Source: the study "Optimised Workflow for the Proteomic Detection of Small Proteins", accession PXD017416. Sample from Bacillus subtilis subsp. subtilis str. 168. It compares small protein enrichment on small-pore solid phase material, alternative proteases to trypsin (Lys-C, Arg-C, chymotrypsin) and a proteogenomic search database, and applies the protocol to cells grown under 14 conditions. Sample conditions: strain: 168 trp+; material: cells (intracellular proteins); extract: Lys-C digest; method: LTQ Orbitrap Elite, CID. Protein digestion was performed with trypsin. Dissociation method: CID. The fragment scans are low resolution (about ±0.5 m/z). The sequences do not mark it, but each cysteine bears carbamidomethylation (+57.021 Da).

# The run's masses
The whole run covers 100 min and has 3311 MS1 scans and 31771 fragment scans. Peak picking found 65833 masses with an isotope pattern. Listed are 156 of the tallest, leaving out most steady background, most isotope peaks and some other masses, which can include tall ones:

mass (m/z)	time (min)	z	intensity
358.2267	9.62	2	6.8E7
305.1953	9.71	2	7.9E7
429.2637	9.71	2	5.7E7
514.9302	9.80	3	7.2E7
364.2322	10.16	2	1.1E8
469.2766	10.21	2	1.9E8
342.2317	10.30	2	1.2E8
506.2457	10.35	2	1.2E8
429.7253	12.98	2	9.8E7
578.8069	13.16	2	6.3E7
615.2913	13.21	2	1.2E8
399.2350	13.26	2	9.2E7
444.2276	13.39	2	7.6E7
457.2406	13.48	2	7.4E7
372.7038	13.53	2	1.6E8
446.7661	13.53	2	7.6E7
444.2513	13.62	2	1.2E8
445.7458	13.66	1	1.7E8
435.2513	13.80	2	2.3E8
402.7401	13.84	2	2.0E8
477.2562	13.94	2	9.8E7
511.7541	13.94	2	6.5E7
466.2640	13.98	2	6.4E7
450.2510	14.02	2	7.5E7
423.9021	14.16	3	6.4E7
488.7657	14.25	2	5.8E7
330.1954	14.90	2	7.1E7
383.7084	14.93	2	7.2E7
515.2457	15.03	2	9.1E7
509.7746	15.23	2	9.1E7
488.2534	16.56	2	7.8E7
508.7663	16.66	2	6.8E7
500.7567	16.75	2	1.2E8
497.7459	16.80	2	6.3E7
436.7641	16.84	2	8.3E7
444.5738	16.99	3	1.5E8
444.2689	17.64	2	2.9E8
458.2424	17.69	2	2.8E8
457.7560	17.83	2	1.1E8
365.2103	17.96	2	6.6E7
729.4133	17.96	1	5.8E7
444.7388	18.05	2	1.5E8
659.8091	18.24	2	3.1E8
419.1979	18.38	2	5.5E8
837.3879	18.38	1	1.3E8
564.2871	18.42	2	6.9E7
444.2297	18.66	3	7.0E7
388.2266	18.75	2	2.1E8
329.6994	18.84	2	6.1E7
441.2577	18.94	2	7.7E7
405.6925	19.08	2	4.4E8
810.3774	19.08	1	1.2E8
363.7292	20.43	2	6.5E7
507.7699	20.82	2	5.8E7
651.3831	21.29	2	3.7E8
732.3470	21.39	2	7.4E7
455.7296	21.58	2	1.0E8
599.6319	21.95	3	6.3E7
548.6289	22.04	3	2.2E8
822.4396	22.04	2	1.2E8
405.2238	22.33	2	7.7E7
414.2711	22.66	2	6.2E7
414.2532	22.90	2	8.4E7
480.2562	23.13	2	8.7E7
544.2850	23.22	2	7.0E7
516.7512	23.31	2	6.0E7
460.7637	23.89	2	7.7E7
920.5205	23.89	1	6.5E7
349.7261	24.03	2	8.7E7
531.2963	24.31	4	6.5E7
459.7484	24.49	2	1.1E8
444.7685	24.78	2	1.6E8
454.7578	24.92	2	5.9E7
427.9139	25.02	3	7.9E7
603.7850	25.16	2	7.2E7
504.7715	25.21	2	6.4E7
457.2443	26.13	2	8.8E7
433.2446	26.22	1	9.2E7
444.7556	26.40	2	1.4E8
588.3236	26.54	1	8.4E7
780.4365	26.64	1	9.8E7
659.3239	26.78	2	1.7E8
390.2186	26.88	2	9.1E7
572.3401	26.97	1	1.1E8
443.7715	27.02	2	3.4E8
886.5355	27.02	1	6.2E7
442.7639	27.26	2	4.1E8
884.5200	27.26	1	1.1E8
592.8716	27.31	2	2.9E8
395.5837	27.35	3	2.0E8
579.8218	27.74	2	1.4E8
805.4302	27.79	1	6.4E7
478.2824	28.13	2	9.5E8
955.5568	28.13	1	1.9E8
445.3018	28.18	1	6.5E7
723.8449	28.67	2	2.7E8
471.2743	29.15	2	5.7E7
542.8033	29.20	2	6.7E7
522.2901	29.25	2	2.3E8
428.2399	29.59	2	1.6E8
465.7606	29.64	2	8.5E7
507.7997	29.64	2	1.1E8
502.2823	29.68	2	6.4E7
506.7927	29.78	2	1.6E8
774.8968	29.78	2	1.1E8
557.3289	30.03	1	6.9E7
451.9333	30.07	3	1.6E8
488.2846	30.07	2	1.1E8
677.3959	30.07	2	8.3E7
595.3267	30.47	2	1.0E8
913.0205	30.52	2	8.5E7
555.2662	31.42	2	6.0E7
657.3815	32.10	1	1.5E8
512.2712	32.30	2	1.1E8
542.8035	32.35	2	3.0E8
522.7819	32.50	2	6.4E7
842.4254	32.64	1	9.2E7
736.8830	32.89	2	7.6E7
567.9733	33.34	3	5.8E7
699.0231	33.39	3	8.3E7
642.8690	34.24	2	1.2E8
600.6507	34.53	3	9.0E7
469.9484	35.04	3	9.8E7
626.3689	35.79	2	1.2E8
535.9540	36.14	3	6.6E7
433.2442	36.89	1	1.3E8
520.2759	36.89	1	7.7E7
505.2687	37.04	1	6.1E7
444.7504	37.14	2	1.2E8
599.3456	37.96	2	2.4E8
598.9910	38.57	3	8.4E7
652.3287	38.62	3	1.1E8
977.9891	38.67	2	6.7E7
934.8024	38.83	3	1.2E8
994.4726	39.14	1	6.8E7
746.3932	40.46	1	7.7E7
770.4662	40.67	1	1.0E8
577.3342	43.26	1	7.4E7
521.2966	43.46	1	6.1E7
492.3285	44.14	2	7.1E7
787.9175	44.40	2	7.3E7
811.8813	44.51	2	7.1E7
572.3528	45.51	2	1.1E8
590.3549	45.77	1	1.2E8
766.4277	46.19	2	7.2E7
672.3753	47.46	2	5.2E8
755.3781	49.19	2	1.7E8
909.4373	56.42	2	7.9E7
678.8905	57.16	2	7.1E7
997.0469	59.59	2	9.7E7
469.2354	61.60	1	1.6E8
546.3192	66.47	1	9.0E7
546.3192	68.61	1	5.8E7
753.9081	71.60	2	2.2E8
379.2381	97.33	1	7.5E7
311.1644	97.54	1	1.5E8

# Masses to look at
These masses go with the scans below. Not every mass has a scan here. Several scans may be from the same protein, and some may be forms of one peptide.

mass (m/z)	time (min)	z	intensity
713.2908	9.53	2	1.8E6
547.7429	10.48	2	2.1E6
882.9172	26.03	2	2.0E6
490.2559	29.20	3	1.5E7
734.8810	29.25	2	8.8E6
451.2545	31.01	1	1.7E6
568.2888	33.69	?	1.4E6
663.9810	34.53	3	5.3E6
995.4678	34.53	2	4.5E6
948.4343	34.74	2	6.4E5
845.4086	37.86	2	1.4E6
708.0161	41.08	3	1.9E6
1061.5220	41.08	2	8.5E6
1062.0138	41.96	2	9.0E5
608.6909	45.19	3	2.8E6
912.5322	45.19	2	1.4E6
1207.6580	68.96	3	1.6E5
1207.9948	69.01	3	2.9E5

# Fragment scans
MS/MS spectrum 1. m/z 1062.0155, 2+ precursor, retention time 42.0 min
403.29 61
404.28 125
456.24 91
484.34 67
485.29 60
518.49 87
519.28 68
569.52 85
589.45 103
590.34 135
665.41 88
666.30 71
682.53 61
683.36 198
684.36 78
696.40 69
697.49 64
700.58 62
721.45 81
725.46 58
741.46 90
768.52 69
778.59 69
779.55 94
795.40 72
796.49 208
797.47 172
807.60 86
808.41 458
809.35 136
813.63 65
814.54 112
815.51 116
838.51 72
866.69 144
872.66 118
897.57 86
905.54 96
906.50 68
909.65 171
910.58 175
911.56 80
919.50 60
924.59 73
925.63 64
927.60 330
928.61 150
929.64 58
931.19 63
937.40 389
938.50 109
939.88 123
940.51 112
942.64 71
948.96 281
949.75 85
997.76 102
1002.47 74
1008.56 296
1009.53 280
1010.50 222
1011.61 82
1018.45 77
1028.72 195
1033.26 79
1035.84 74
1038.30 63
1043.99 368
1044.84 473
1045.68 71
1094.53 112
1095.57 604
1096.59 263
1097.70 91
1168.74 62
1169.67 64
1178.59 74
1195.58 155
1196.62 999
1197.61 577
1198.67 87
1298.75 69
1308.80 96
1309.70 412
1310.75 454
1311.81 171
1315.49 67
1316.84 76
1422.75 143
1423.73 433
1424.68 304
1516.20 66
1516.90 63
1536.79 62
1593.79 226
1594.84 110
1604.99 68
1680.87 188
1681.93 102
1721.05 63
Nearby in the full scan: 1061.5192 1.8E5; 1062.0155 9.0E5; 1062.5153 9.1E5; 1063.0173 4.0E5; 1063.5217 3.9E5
Candidate sequences:
1) ILSESGLNITSAESMADGAQ(deam)K [95%]
Source protein: Succinate--CoA ligase [ADP-forming] subunit beta (sucC, P80886)
Ions assigned: y4 at 404.28, y5 at 519.28, y6 at 590.34, y7 at 721.45, y8 at 808.41, y9 at 937.40, y10 at 1008.56, y11 at 1095.57, y12 at 1196.62, y13 at 1309.70, y14 at 1423.73, y15 at 1536.79, y16 at 1593.79, y17 at 1680.87, y18^2 at 905.54, y19^2 at 948.96, b7 at 700.58, b8 at 814.54, b9 at 927.60, b10 at 1028.72, b16 at 1604.99, y9-18 at 919.50, y12-18 at 1178.59, b6-18 at 569.52, b7-18 at 682.53, b8-18 at 796.49, b9-18 at 909.65, b9-17 at 910.58, b12-18 at 1168.74, b12-17 at 1169.67, b13-17 at 1298.75, b15-17 at 1516.90, y8 13C at 809.35, b9-17 13C at 911.56, b9 13C at 928.61, y9 13C at 938.50, y11 13C at 1096.59, y12 13C at 1197.61, y14 13C at 1424.68, y16 13C at 1594.84, y17 13C at 1681.93

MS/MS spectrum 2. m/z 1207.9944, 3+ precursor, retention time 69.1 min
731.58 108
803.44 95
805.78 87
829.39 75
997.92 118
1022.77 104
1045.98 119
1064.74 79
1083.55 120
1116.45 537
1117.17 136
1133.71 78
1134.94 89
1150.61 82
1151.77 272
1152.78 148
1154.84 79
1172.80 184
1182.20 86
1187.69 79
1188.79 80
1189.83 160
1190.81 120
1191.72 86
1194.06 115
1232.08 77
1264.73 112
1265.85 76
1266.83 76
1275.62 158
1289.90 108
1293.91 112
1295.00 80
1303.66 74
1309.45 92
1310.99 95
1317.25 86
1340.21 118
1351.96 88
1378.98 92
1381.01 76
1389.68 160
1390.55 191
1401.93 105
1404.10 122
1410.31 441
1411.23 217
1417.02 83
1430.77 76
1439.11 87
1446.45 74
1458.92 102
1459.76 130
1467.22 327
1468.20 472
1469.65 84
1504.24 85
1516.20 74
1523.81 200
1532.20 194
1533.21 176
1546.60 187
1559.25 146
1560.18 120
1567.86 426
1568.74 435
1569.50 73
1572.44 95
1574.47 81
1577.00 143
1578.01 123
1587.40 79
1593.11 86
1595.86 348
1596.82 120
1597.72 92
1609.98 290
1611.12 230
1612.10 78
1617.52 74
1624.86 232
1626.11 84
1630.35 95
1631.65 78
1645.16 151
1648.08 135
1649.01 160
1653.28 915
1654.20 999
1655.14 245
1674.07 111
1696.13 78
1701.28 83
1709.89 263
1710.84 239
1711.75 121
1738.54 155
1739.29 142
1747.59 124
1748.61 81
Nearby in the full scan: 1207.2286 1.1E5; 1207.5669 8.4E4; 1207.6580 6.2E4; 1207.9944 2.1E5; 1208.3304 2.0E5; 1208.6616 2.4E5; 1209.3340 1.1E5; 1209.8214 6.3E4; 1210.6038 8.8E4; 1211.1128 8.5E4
Candidate sequences:
1) CDVIAEGVVEATRQ(deam)VGLTLPLVVRLEGTNVDLGK [75%]
Source protein: Succinate--CoA ligase [ADP-forming] subunit beta (sucC, P80886), if the peptide is right
Ions assigned: y8 at 803.44, y15 at 1609.98, y22^2 at 1189.83, y25^2 at 1340.21, y28^2 at 1468.20, y30^2 at 1567.86, y32^2 at 1674.07, y32^3 at 1116.45, y33^3 at 1154.84, b26^2 at 1410.31, b29^2 at 1546.60, b30^2 at 1595.86, b31^2 at 1653.28, b32^2 at 1709.89, b33^2 at 1738.54, y26-18^2 at 1381.01, y19^2 or b19-18^2 at 997.92, b27^2 or y27^2 at 1439.11, y15 13C at 1611.12

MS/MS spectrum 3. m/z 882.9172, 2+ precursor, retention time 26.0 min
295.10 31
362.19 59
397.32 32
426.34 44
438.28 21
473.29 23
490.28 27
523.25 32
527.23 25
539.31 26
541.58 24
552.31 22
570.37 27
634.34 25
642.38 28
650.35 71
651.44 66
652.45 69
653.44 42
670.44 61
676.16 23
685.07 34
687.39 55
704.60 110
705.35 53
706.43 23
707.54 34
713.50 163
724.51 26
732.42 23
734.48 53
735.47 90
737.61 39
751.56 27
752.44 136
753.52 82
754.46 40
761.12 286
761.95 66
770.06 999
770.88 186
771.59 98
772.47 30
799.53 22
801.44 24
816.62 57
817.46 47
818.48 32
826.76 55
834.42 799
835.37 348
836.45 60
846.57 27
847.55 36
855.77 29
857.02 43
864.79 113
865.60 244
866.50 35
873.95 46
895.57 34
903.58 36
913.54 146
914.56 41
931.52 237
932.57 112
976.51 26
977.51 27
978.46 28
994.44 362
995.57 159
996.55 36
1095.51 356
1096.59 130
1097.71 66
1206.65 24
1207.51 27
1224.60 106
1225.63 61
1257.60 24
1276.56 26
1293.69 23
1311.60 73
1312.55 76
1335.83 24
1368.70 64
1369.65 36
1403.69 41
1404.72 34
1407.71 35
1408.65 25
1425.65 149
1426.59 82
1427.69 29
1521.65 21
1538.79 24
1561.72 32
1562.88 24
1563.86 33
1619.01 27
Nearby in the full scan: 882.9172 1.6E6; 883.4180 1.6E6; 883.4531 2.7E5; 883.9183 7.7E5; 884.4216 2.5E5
Candidate sequences:
1) LILGGSETCPSCQGTGK [99%]
Source protein: Uncharacterized protein YuiA (yuiA, O32110)
Ions assigned: y4 at 362.19, y5 at 490.28, y6 at 650.35, y8 at 834.42, y9 at 994.44, y10 at 1095.51, y11 at 1224.60, y12 at 1311.60, y13 at 1368.70, y14 at 1425.65, y14^2 at 713.50, y15 at 1538.79, y15^2 at 770.06, b4 at 397.32, b7 at 670.44, b8 at 771.59, b9 at 931.52, b13 at 1403.69, b15 at 1561.72, y5-17 at 473.29, y9-18 at 976.51, y9-17 at 977.51, y11-18 at 1206.65, y11-17 at 1207.51, y14-18 at 1407.71, y14-18^2 at 704.60, y15-17 at 1521.65, y15-18^2 at 761.12, b7-18 at 652.45, b9-18 at 913.54, b12-18 at 1257.60, a5 at 426.34, a7 at 642.38, b8 13C at 772.47, y8 13C at 835.37, b9-18 13C at 914.56, b9 13C at 932.57, y9 13C at 995.57, y10 13C at 1096.59, y11 13C at 1225.63, y12 13C at 1312.55, y13 13C at 1369.65, b13 13C at 1404.72, y14 13C at 1426.59, b15 13C at 1562.88

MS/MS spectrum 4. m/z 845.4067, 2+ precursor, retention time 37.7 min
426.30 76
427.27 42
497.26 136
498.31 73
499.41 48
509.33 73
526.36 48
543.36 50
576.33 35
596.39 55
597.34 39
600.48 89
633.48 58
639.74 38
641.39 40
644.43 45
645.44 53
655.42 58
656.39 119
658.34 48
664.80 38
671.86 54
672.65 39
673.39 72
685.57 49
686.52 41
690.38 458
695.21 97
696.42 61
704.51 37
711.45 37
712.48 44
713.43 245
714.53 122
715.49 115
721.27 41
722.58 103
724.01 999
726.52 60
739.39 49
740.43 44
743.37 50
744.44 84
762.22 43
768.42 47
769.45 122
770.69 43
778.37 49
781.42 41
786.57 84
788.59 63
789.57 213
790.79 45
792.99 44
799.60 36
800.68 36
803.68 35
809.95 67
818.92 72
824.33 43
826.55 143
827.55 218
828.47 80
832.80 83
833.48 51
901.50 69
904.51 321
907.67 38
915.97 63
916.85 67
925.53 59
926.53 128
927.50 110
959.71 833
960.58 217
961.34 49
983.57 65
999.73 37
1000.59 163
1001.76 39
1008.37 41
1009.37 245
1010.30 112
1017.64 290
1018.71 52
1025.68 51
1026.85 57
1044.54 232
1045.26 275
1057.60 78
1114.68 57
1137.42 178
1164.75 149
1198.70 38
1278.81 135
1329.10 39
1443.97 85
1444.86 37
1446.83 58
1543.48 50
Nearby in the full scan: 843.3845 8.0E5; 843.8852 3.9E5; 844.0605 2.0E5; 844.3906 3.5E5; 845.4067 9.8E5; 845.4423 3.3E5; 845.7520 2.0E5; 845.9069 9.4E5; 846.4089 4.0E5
Candidate sequences:
1) GGEPANFLDVGGGATAEK [99%]
Source protein: Succinate--CoA ligase [ADP-forming] subunit beta (sucC, P80886)
Ions assigned: y6 at 576.33, y7 at 633.48, y8 at 690.38, y9 at 789.57, y10 at 904.51, y11 at 1017.64, y12 at 1164.75, y13 at 1278.81, y15 at 1446.83, y15^2 at 724.01, b6 at 526.36, b8 at 786.57, b9 at 901.50, b10 at 1000.59, b11 at 1057.60, b12 at 1114.68, b7-18 at 655.42, b7-17 at 656.39, b8-18 at 768.42, b8-17 at 769.45, b10-17 at 983.57, a7 at 645.44, b10 13C at 1001.76, y11 13C at 1018.71

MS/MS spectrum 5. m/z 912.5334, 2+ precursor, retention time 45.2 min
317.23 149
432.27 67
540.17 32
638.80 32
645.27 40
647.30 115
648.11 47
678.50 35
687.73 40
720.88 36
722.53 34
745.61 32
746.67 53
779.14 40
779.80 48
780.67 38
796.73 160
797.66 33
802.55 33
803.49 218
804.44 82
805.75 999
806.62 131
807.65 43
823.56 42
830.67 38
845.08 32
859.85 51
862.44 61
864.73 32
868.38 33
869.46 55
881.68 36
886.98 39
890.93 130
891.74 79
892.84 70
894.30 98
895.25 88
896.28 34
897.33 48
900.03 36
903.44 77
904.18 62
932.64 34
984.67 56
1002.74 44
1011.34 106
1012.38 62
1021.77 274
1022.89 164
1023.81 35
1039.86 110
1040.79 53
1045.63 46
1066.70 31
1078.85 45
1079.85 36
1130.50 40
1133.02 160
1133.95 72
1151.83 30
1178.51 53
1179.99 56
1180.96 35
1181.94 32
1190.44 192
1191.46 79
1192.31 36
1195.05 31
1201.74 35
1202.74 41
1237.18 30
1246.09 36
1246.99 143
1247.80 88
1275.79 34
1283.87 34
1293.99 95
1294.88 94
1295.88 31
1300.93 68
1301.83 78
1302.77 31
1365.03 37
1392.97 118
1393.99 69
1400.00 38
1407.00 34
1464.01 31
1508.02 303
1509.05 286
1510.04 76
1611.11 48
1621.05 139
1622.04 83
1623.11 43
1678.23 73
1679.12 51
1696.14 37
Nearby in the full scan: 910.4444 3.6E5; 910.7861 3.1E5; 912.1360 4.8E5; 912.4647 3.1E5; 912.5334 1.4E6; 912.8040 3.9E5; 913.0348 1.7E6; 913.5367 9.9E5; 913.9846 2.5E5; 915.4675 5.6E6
Candidate sequences:
1) TLPLVVRLEGTNVDLGK [99%]
Source protein: Succinate--CoA ligase [ADP-forming] subunit beta (sucC, P80886)
Ions assigned: y3 at 317.23, y4 at 432.27, y8 at 803.49, y9 at 932.64, y10 at 1045.63, y11 at 1201.74, y12 at 1300.93, y13 at 1400.00, y15^2 at 805.75, b9 at 1021.77, b10 at 1078.85, b12 at 1293.99, b13 at 1392.97, b14 at 1508.02, b15 at 1621.05, y12-17 at 1283.87, y15-18^2 at 796.73, b12-18 at 1275.79, a8 at 864.73, a11 at 1151.83, y8 13C at 804.44, b9 13C at 1022.89, b10 13C at 1079.85, b12 13C at 1294.88, b13 13C at 1393.99, b14 13C at 1509.05, b15 13C at 1622.04

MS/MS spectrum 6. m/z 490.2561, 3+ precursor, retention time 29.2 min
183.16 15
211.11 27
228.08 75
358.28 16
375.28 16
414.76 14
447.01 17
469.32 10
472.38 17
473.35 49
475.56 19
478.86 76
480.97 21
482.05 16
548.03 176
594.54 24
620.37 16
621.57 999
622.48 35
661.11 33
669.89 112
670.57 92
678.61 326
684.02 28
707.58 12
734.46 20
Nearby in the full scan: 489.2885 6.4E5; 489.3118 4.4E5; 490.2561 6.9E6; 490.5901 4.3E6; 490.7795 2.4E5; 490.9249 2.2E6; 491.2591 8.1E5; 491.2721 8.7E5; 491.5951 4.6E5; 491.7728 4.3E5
Candidate sequences:
1) LNFDSNALYRQK [99%]
Source protein: Succinate--CoA ligase [ADP-forming] subunit beta (sucC, P80886)
Ions assigned: y4 at 594.54, y9^2 at 548.03, y10^2 at 621.57, y11^2 at 678.61, b2 at 228.08, b2-17 at 211.11, b4-17 at 473.35

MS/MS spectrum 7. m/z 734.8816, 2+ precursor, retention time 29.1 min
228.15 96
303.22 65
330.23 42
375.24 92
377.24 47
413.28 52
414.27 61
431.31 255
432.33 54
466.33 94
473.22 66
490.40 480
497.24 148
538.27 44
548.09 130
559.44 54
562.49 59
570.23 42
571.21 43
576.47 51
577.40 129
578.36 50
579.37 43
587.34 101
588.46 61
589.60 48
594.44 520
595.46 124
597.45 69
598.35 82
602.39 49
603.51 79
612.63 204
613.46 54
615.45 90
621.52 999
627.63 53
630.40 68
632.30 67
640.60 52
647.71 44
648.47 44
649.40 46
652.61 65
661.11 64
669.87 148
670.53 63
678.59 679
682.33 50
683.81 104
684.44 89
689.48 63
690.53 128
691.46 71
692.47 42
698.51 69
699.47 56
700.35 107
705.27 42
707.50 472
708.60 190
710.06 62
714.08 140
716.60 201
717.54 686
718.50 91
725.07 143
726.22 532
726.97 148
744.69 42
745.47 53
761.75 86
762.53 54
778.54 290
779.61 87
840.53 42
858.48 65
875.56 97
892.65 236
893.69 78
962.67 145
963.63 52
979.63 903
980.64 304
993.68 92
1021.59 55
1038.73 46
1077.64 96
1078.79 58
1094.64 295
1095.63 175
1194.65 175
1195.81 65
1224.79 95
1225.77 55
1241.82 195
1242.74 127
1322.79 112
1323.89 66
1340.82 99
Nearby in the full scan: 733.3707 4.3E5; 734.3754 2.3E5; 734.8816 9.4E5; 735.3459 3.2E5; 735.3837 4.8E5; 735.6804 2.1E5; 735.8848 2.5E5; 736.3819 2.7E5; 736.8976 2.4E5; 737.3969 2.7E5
Same neutral mass as scan 6, at another charge and at about the same time. Recurring here: that scan's b2, y4, y9^2, y10^2 and y11^2.
Candidate sequences:
1) LNFDSNALYRQK [99%]
Source protein: Succinate--CoA ligase [ADP-forming] subunit beta (sucC, P80886)
Ions assigned: y3 at 431.31, y4 at 594.44, y5 at 707.50, y6 at 778.54, y7 at 892.65, y8 at 979.63, y9 at 1094.64, y9^2 at 548.09, y10 at 1241.82, y10^2 at 621.52, y11^2 at 678.59, b2 at 228.15, b3 at 375.24, b8 at 875.56, b10 at 1194.65, b11 at 1322.79, y3-18 at 413.28, y3-17 at 414.27, y4-18 at 576.47, y5-18 at 689.48, y5-17 at 690.53, y9-17 at 1077.64, b4-17 at 473.22, b5-18 at 559.44, b7-17 at 745.47, b8-17 at 858.48, b9-17 at 1021.59, b4 or y8^2 at 490.40, b5 or y4-17 at 577.40, parent-18^2 at 726.22, y3 13C at 432.33, y4 13C at 595.46, y5 13C at 708.60, y6 13C at 779.61, y7 13C at 893.69, y8 13C at 980.64, y9-17 13C at 1078.79, y9 13C at 1095.63, b10 13C at 1195.81, y10 13C at 1242.74, b11 13C at 1323.89

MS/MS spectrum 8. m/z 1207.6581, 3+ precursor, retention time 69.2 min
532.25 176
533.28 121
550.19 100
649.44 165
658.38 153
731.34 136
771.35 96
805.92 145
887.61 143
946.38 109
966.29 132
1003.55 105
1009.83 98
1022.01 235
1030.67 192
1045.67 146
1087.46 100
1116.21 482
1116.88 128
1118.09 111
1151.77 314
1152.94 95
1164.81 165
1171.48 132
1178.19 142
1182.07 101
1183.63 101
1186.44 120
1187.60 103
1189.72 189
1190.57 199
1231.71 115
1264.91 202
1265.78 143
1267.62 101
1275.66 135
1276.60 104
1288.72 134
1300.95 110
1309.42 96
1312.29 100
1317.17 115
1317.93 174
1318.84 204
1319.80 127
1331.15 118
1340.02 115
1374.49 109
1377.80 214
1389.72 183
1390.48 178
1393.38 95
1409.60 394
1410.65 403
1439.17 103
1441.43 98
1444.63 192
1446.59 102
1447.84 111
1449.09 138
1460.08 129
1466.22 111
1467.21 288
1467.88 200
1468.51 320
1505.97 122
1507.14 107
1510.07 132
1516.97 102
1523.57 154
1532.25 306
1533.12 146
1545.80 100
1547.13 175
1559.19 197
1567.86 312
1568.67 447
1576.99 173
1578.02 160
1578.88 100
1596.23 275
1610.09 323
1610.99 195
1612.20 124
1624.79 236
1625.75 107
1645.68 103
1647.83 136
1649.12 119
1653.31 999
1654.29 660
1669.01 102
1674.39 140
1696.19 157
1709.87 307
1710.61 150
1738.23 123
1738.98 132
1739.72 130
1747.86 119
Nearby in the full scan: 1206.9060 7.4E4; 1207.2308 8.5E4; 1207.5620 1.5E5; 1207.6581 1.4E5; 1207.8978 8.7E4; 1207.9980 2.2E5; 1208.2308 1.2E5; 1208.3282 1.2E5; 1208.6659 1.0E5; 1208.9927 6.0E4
Candidate sequences:
1) CDVIAEGVVEATRQVGLTLPLVVRLEGTNVDLGK [90%]
Source protein: Succinate--CoA ligase [ADP-forming] subunit beta (sucC, P80886)
Ions assigned: y10 at 1045.67, y15 at 1610.09, y25^2 at 1340.02, y27^2 at 1439.17, y29^2 at 1532.25, y30^2 at 1567.86, y32^3 at 1116.21, b24^2 at 1288.72, b26^2 at 1409.60, b29^2 at 1545.80, b31^2 at 1653.31, b32^2 at 1709.87, b33^2 at 1738.23, y11-18 at 1183.63, y15 13C at 1610.99

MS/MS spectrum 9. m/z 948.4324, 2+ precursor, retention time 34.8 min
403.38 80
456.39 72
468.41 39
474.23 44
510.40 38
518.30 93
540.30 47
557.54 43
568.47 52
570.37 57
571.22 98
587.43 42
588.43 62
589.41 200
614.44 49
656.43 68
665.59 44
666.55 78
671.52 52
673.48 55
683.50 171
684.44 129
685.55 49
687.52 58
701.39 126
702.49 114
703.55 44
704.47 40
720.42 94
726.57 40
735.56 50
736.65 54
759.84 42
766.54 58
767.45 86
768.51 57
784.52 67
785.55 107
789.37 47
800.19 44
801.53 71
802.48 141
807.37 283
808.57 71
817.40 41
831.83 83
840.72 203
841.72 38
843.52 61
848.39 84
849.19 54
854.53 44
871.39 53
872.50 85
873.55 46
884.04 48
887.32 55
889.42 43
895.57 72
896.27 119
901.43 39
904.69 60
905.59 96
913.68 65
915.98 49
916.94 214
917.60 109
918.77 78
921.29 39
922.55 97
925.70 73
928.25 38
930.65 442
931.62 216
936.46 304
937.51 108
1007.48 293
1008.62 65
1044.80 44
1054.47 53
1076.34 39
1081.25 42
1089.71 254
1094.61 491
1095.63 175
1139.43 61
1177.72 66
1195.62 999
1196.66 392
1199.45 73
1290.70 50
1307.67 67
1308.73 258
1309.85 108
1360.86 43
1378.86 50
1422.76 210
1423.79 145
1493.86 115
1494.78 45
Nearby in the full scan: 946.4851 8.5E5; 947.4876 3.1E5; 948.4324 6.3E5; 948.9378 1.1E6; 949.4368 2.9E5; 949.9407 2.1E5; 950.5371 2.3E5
Candidate sequences:
1) SESGLNITSAESMADGAQK [99%]
Source protein: Succinate--CoA ligase [ADP-forming] subunit beta (sucC, P80886)
Ions assigned: y4 at 403.38, y5 at 518.30, y6 at 589.41, y7 at 720.42, y8 at 807.37, y9 at 936.46, y10 at 1007.48, y11 at 1094.61, y12 at 1195.62, y13 at 1308.73, y14 at 1422.76, y17^2 at 840.72, b5 at 474.23, b6 at 588.43, b7 at 701.39, b8 at 802.48, b9 at 889.42, b11 at 1089.71, b13 at 1307.67, b14 at 1378.86, b15 at 1493.86, b5-18 at 456.39, b6-18 at 570.37, b7-18 at 683.50, b8-18 at 784.52, b8-17 at 785.55, b9-17 at 872.50, a7 at 673.48, b9-17 13C at 873.55, y9 13C at 937.51, y10 13C at 1008.62, y11 13C at 1095.63, y12 13C at 1196.66, y13 13C at 1309.85, y14 13C at 1423.79, b15 13C at 1494.78

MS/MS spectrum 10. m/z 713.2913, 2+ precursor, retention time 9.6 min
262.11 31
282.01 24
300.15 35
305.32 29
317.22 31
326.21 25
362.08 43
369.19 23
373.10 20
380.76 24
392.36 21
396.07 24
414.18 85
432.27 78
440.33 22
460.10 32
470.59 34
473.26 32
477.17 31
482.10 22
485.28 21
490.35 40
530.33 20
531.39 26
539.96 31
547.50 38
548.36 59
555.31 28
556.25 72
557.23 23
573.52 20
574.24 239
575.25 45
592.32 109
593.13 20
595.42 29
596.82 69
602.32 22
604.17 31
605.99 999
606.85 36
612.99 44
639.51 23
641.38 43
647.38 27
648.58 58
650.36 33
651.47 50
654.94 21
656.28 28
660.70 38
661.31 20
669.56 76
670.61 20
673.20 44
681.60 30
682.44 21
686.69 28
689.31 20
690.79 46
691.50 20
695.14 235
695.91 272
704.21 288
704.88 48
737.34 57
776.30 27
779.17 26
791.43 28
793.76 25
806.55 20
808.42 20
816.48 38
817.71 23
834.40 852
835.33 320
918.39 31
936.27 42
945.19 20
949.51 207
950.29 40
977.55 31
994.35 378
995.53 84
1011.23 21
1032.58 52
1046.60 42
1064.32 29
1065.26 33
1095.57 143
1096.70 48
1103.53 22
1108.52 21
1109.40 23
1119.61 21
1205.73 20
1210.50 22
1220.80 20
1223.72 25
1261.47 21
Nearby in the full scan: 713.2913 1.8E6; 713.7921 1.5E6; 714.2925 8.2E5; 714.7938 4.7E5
Compared with scan 3, the neutral mass is about 339.25 Da lighter. Shared peaks include that scan's y5, y6, y8, y9 and y10. Shifted by that mass: scan 3's b8 to 432.27 (b5 here), b9 to 592.32 (b6 here), b13 to 1064.32 (b10 here).
Candidate sequences:
1) GGSETCPSCQGTGK [99%]
Source protein: Uncharacterized protein YuiA (yuiA, O32110)
Ions assigned: y3 at 305.32, y5 at 490.35, y6 at 650.36, y7 at 737.34, y8 at 834.40, y9 at 994.35, y10 at 1095.57, b5 at 432.27, b6 at 592.32, b7 at 689.31, b8 at 776.30, b9 at 936.27, b10 at 1064.32, y5-17 at 473.26, y8-18 at 816.48, b5-18 at 414.18, b6-18 at 574.24, b9-18 at 918.39, b11-18 at 1103.53, b13-18 at 1261.47, parent-18^2 at 704.21, b6-18 13C at 575.25, b6 13C at 593.13, y8 13C at 835.33, y9 13C at 995.53, y10 13C at 1096.70

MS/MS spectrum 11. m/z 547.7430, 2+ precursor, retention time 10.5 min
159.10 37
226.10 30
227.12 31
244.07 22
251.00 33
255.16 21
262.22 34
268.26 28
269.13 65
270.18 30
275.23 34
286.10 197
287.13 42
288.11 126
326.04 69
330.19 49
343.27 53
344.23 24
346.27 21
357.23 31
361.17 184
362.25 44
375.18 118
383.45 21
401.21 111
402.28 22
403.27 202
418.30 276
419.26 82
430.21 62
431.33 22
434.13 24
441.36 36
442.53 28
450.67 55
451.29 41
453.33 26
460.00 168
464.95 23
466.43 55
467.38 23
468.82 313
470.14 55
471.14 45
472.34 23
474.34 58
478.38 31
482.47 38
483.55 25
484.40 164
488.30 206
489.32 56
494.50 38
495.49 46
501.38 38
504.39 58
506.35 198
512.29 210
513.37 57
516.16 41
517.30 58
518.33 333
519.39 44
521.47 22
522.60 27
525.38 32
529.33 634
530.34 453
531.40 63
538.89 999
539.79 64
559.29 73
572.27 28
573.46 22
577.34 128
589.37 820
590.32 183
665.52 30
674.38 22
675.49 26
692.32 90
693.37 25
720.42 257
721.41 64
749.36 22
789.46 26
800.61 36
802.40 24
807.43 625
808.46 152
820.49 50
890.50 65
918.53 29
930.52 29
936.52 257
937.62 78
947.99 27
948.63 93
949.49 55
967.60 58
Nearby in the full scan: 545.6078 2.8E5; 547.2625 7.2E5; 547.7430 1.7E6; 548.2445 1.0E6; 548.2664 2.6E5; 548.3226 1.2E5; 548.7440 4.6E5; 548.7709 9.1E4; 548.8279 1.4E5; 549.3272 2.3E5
Compared with scan 9, the neutral mass is about 801.38 Da lighter. The peaks in common include that scan's y4, y5, y6, y7, y8 and y9. Moved by the same mass: that scan's b11 to 288.11 (b3 here), b13 to 506.35 (b5 here), b14 to 577.34 (b6 here), b15 to 692.32 (b7 here).
Candidate sequences:
1) SAESMADGAQK [99%]
Source protein: Succinate--CoA ligase [ADP-forming] subunit beta (sucC, P80886)
Ions assigned: y2 at 275.23, y3 at 346.27, y4 at 403.27, y5 at 518.33, y6 at 589.37, y7 at 720.42, y8 at 807.43, y9 at 936.52, y9^2 at 468.82, b2 at 159.10, b3 at 288.11, b4 at 375.18, b5 at 506.35, b6 at 577.34, b7 at 692.32, b8 at 749.36, y8-18 at 789.46, y9-18 at 918.53, y9-18^2 at 460.00, b4-18 at 357.23, b5-18 at 488.30, b6-18 at 559.29, b7-18 at 674.38, b9-18 at 802.40, b10-18 at 930.52, parent-18^2 at 538.89, b5-18 13C at 489.32, y5 13C at 519.39, y6 13C at 590.32, b7 13C at 693.37, y7 13C at 721.41, y8 13C at 808.46, y9 13C at 937.62

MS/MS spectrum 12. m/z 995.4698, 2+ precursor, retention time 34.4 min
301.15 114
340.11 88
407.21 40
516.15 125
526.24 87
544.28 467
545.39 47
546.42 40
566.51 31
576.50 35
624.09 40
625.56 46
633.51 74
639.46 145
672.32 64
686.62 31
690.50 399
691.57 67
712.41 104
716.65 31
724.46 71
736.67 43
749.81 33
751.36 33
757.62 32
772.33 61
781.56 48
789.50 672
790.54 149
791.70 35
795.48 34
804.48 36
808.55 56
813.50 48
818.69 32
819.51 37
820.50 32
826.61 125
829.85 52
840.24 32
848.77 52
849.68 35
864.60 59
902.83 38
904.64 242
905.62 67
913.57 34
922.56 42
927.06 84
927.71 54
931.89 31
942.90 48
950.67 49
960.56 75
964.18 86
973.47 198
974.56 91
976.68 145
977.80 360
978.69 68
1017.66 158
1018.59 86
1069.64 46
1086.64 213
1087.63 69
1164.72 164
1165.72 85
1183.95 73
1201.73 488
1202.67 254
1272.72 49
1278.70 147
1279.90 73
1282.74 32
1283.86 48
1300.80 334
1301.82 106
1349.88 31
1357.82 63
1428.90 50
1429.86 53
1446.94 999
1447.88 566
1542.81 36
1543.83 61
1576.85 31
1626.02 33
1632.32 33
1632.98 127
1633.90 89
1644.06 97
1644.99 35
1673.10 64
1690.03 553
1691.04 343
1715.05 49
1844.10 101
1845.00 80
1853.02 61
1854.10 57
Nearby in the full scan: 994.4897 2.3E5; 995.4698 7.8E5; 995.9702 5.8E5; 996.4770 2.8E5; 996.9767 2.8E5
Against scan 4, this peptide measures about 300.13 Da heavier. The peaks in common include that scan's y7, y8, y9, y10, y11, y12, y13 and y15. Moved by the same mass: scan 4's b6 to 826.61 (b8 here), b8 to 1086.64 (b10 here), b9 to 1201.73 (b11 here), b10 to 1300.80 (b12 here), b11 to 1357.82 (b13 here).
Candidate sequences:
1) HYGGEPANFLDVGGGATAEK [99%]
Source protein: Succinate--CoA ligase [ADP-forming] subunit beta (sucC, P80886)
Ions assigned: y6 at 576.50, y7 at 633.51, y8 at 690.50, y9 at 789.50, y10 at 904.64, y11 at 1017.66, y12 at 1164.72, y13 at 1278.70, y14 at 1349.88, y15 at 1446.94, y17 at 1632.98, y18 at 1690.03, y19 at 1853.02, y19^2 at 927.06, b2 at 301.15, b5 at 544.28, b7 at 712.41, b8 at 826.61, b9 at 973.47, b10 at 1086.64, b11 at 1201.73, b12 at 1300.80, b13 at 1357.82, b16 at 1542.81, b17 at 1644.06, b18 at 1715.05, b19 at 1844.10, y15-18 at 1428.90, y15-17 at 1429.86, b3-18 at 340.11, b5-18 at 526.24, b8-18 at 808.55, b10-17 at 1069.64, b12-18 at 1282.74, b17-18 at 1626.02, a12 at 1272.72, b5 13C at 545.39, y8 13C at 691.57, y9 13C at 790.54, y10 13C at 905.62, b9 13C at 974.56, y11 13C at 1018.59, b10 13C at 1087.63, y12 13C at 1165.72, b11 13C at 1202.67, y13 13C at 1279.90, b12 13C at 1301.82, y15 13C at 1447.88, y17 13C at 1633.90, b17 13C at 1644.99, y18 13C at 1691.04, b19 13C at 1845.00, y19 13C at 1854.10

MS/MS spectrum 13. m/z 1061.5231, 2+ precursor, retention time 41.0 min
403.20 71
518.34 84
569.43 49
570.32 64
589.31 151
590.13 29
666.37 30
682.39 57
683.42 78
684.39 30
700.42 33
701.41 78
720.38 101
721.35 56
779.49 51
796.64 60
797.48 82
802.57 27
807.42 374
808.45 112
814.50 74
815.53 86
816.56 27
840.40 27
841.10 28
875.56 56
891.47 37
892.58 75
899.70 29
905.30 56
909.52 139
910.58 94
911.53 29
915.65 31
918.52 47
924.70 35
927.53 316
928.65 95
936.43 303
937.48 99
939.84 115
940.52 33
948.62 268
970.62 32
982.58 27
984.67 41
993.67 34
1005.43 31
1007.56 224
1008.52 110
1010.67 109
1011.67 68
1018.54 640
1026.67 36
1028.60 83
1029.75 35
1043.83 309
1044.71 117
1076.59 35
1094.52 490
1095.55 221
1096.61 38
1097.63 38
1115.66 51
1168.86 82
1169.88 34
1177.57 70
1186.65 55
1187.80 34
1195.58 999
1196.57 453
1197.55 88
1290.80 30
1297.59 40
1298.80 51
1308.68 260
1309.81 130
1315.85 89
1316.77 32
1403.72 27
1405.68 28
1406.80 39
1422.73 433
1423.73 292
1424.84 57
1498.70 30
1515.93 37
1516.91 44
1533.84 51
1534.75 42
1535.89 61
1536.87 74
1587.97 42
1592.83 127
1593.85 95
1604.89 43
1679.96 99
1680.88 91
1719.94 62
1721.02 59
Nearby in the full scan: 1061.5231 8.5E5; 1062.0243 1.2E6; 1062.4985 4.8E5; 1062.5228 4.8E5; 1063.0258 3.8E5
Against scan 1, this peptide measures about 0.98 Da lighter. Recurring here: that scan's b7, b8, b9, b10, b16 and y19^2.
Candidate sequences:
1) ILSESGLNITSAESMADGAQK [99%]
Source protein: Succinate--CoA ligase [ADP-forming] subunit beta (sucC, P80886)
Ions assigned: y4 at 403.20, y5 at 518.34, y6 at 589.31, y7 at 720.38, y8 at 807.42, y9 at 936.43, y10 at 1007.56, y11 at 1094.52, y12 at 1195.58, y13 at 1308.68, y14 at 1422.73, y15 at 1535.89, y16 at 1592.83, y17 at 1679.96, y17^2 at 840.40, y19^2 at 948.62, b7 at 700.42, b8 at 814.50, b9 at 927.53, b10 at 1028.60, b11 at 1115.66, b12 at 1186.65, b13 at 1315.85, b15 at 1533.84, b16 at 1604.89, b17 at 1719.94, y9-18 at 918.52, y11-18 at 1076.59, y12-18 at 1177.57, y14-17 at 1405.68, b6-18 at 569.43, b7-18 at 682.39, b8-17 at 797.48, b9-18 at 909.52, b10-18 at 1010.67, b11-18 at 1097.63, y6 13C at 590.13, y7 13C at 721.35, y8 13C at 808.45, b9 13C at 928.65, y9 13C at 937.48, y10 13C at 1008.52, b10 13C at 1029.75, y11 13C at 1095.55, b12 13C at 1187.80, y12 13C at 1196.57, y13 13C at 1309.81, b13 13C at 1316.77, y14 13C at 1423.73, b15 13C at 1534.75, y16 13C at 1593.85, y17 13C at 1680.88, b17 13C at 1721.02

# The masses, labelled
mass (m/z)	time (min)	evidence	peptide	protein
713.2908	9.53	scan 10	GGSETCPSCQGTGK	yuiA
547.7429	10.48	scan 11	SAESMADGAQK	sucC
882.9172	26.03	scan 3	LILGGSETCPSCQGTGK	yuiA
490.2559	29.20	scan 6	LNFDSNALYRQK	sucC
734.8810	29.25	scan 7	LNFDSNALYRQK	sucC
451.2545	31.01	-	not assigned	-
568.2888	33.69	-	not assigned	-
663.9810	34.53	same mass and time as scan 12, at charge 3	HYGGEPANFLDVGGGATAEK	sucC
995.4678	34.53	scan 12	HYGGEPANFLDVGGGATAEK	sucC
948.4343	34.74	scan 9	SESGLNITSAESMADGAQK	sucC
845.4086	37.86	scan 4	GGEPANFLDVGGGATAEK	sucC
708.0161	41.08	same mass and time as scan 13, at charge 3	ILSESGLNITSAESMADGAQK	sucC
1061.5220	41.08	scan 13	ILSESGLNITSAESMADGAQK	sucC
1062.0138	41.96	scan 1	ILSESGLNITSAESMADGAQ(deam)K	sucC
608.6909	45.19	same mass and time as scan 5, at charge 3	TLPLVVRLEGTNVDLGK	sucC
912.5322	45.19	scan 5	TLPLVVRLEGTNVDLGK	sucC
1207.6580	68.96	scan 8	CDVIAEGVVEATRQVGLTLPLVVRLEGTNVDLGK	sucC
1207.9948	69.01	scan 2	CDVIAEGVVEATRQ(deam)VGLTLPLVVRLEGTNVDLGK (uncertain)	sucC, if the peptide is right

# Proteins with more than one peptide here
- Scans 1, 4, 5, 6, 7, 8, 9, 11, 12 and 13: 8 peptides of Succinate--CoA ligase [ADP-forming] subunit beta (sucC, P80886). These scans cover residues 216-227, 278-297, 325-358 and 360-380 of its 385 residues. Scan 2 may belong here too.
- Scans 3 and 10: 2 peptides of Uncharacterized protein YuiA (yuiA, O32110). These scans cover residues 23-39 of its 47 residues.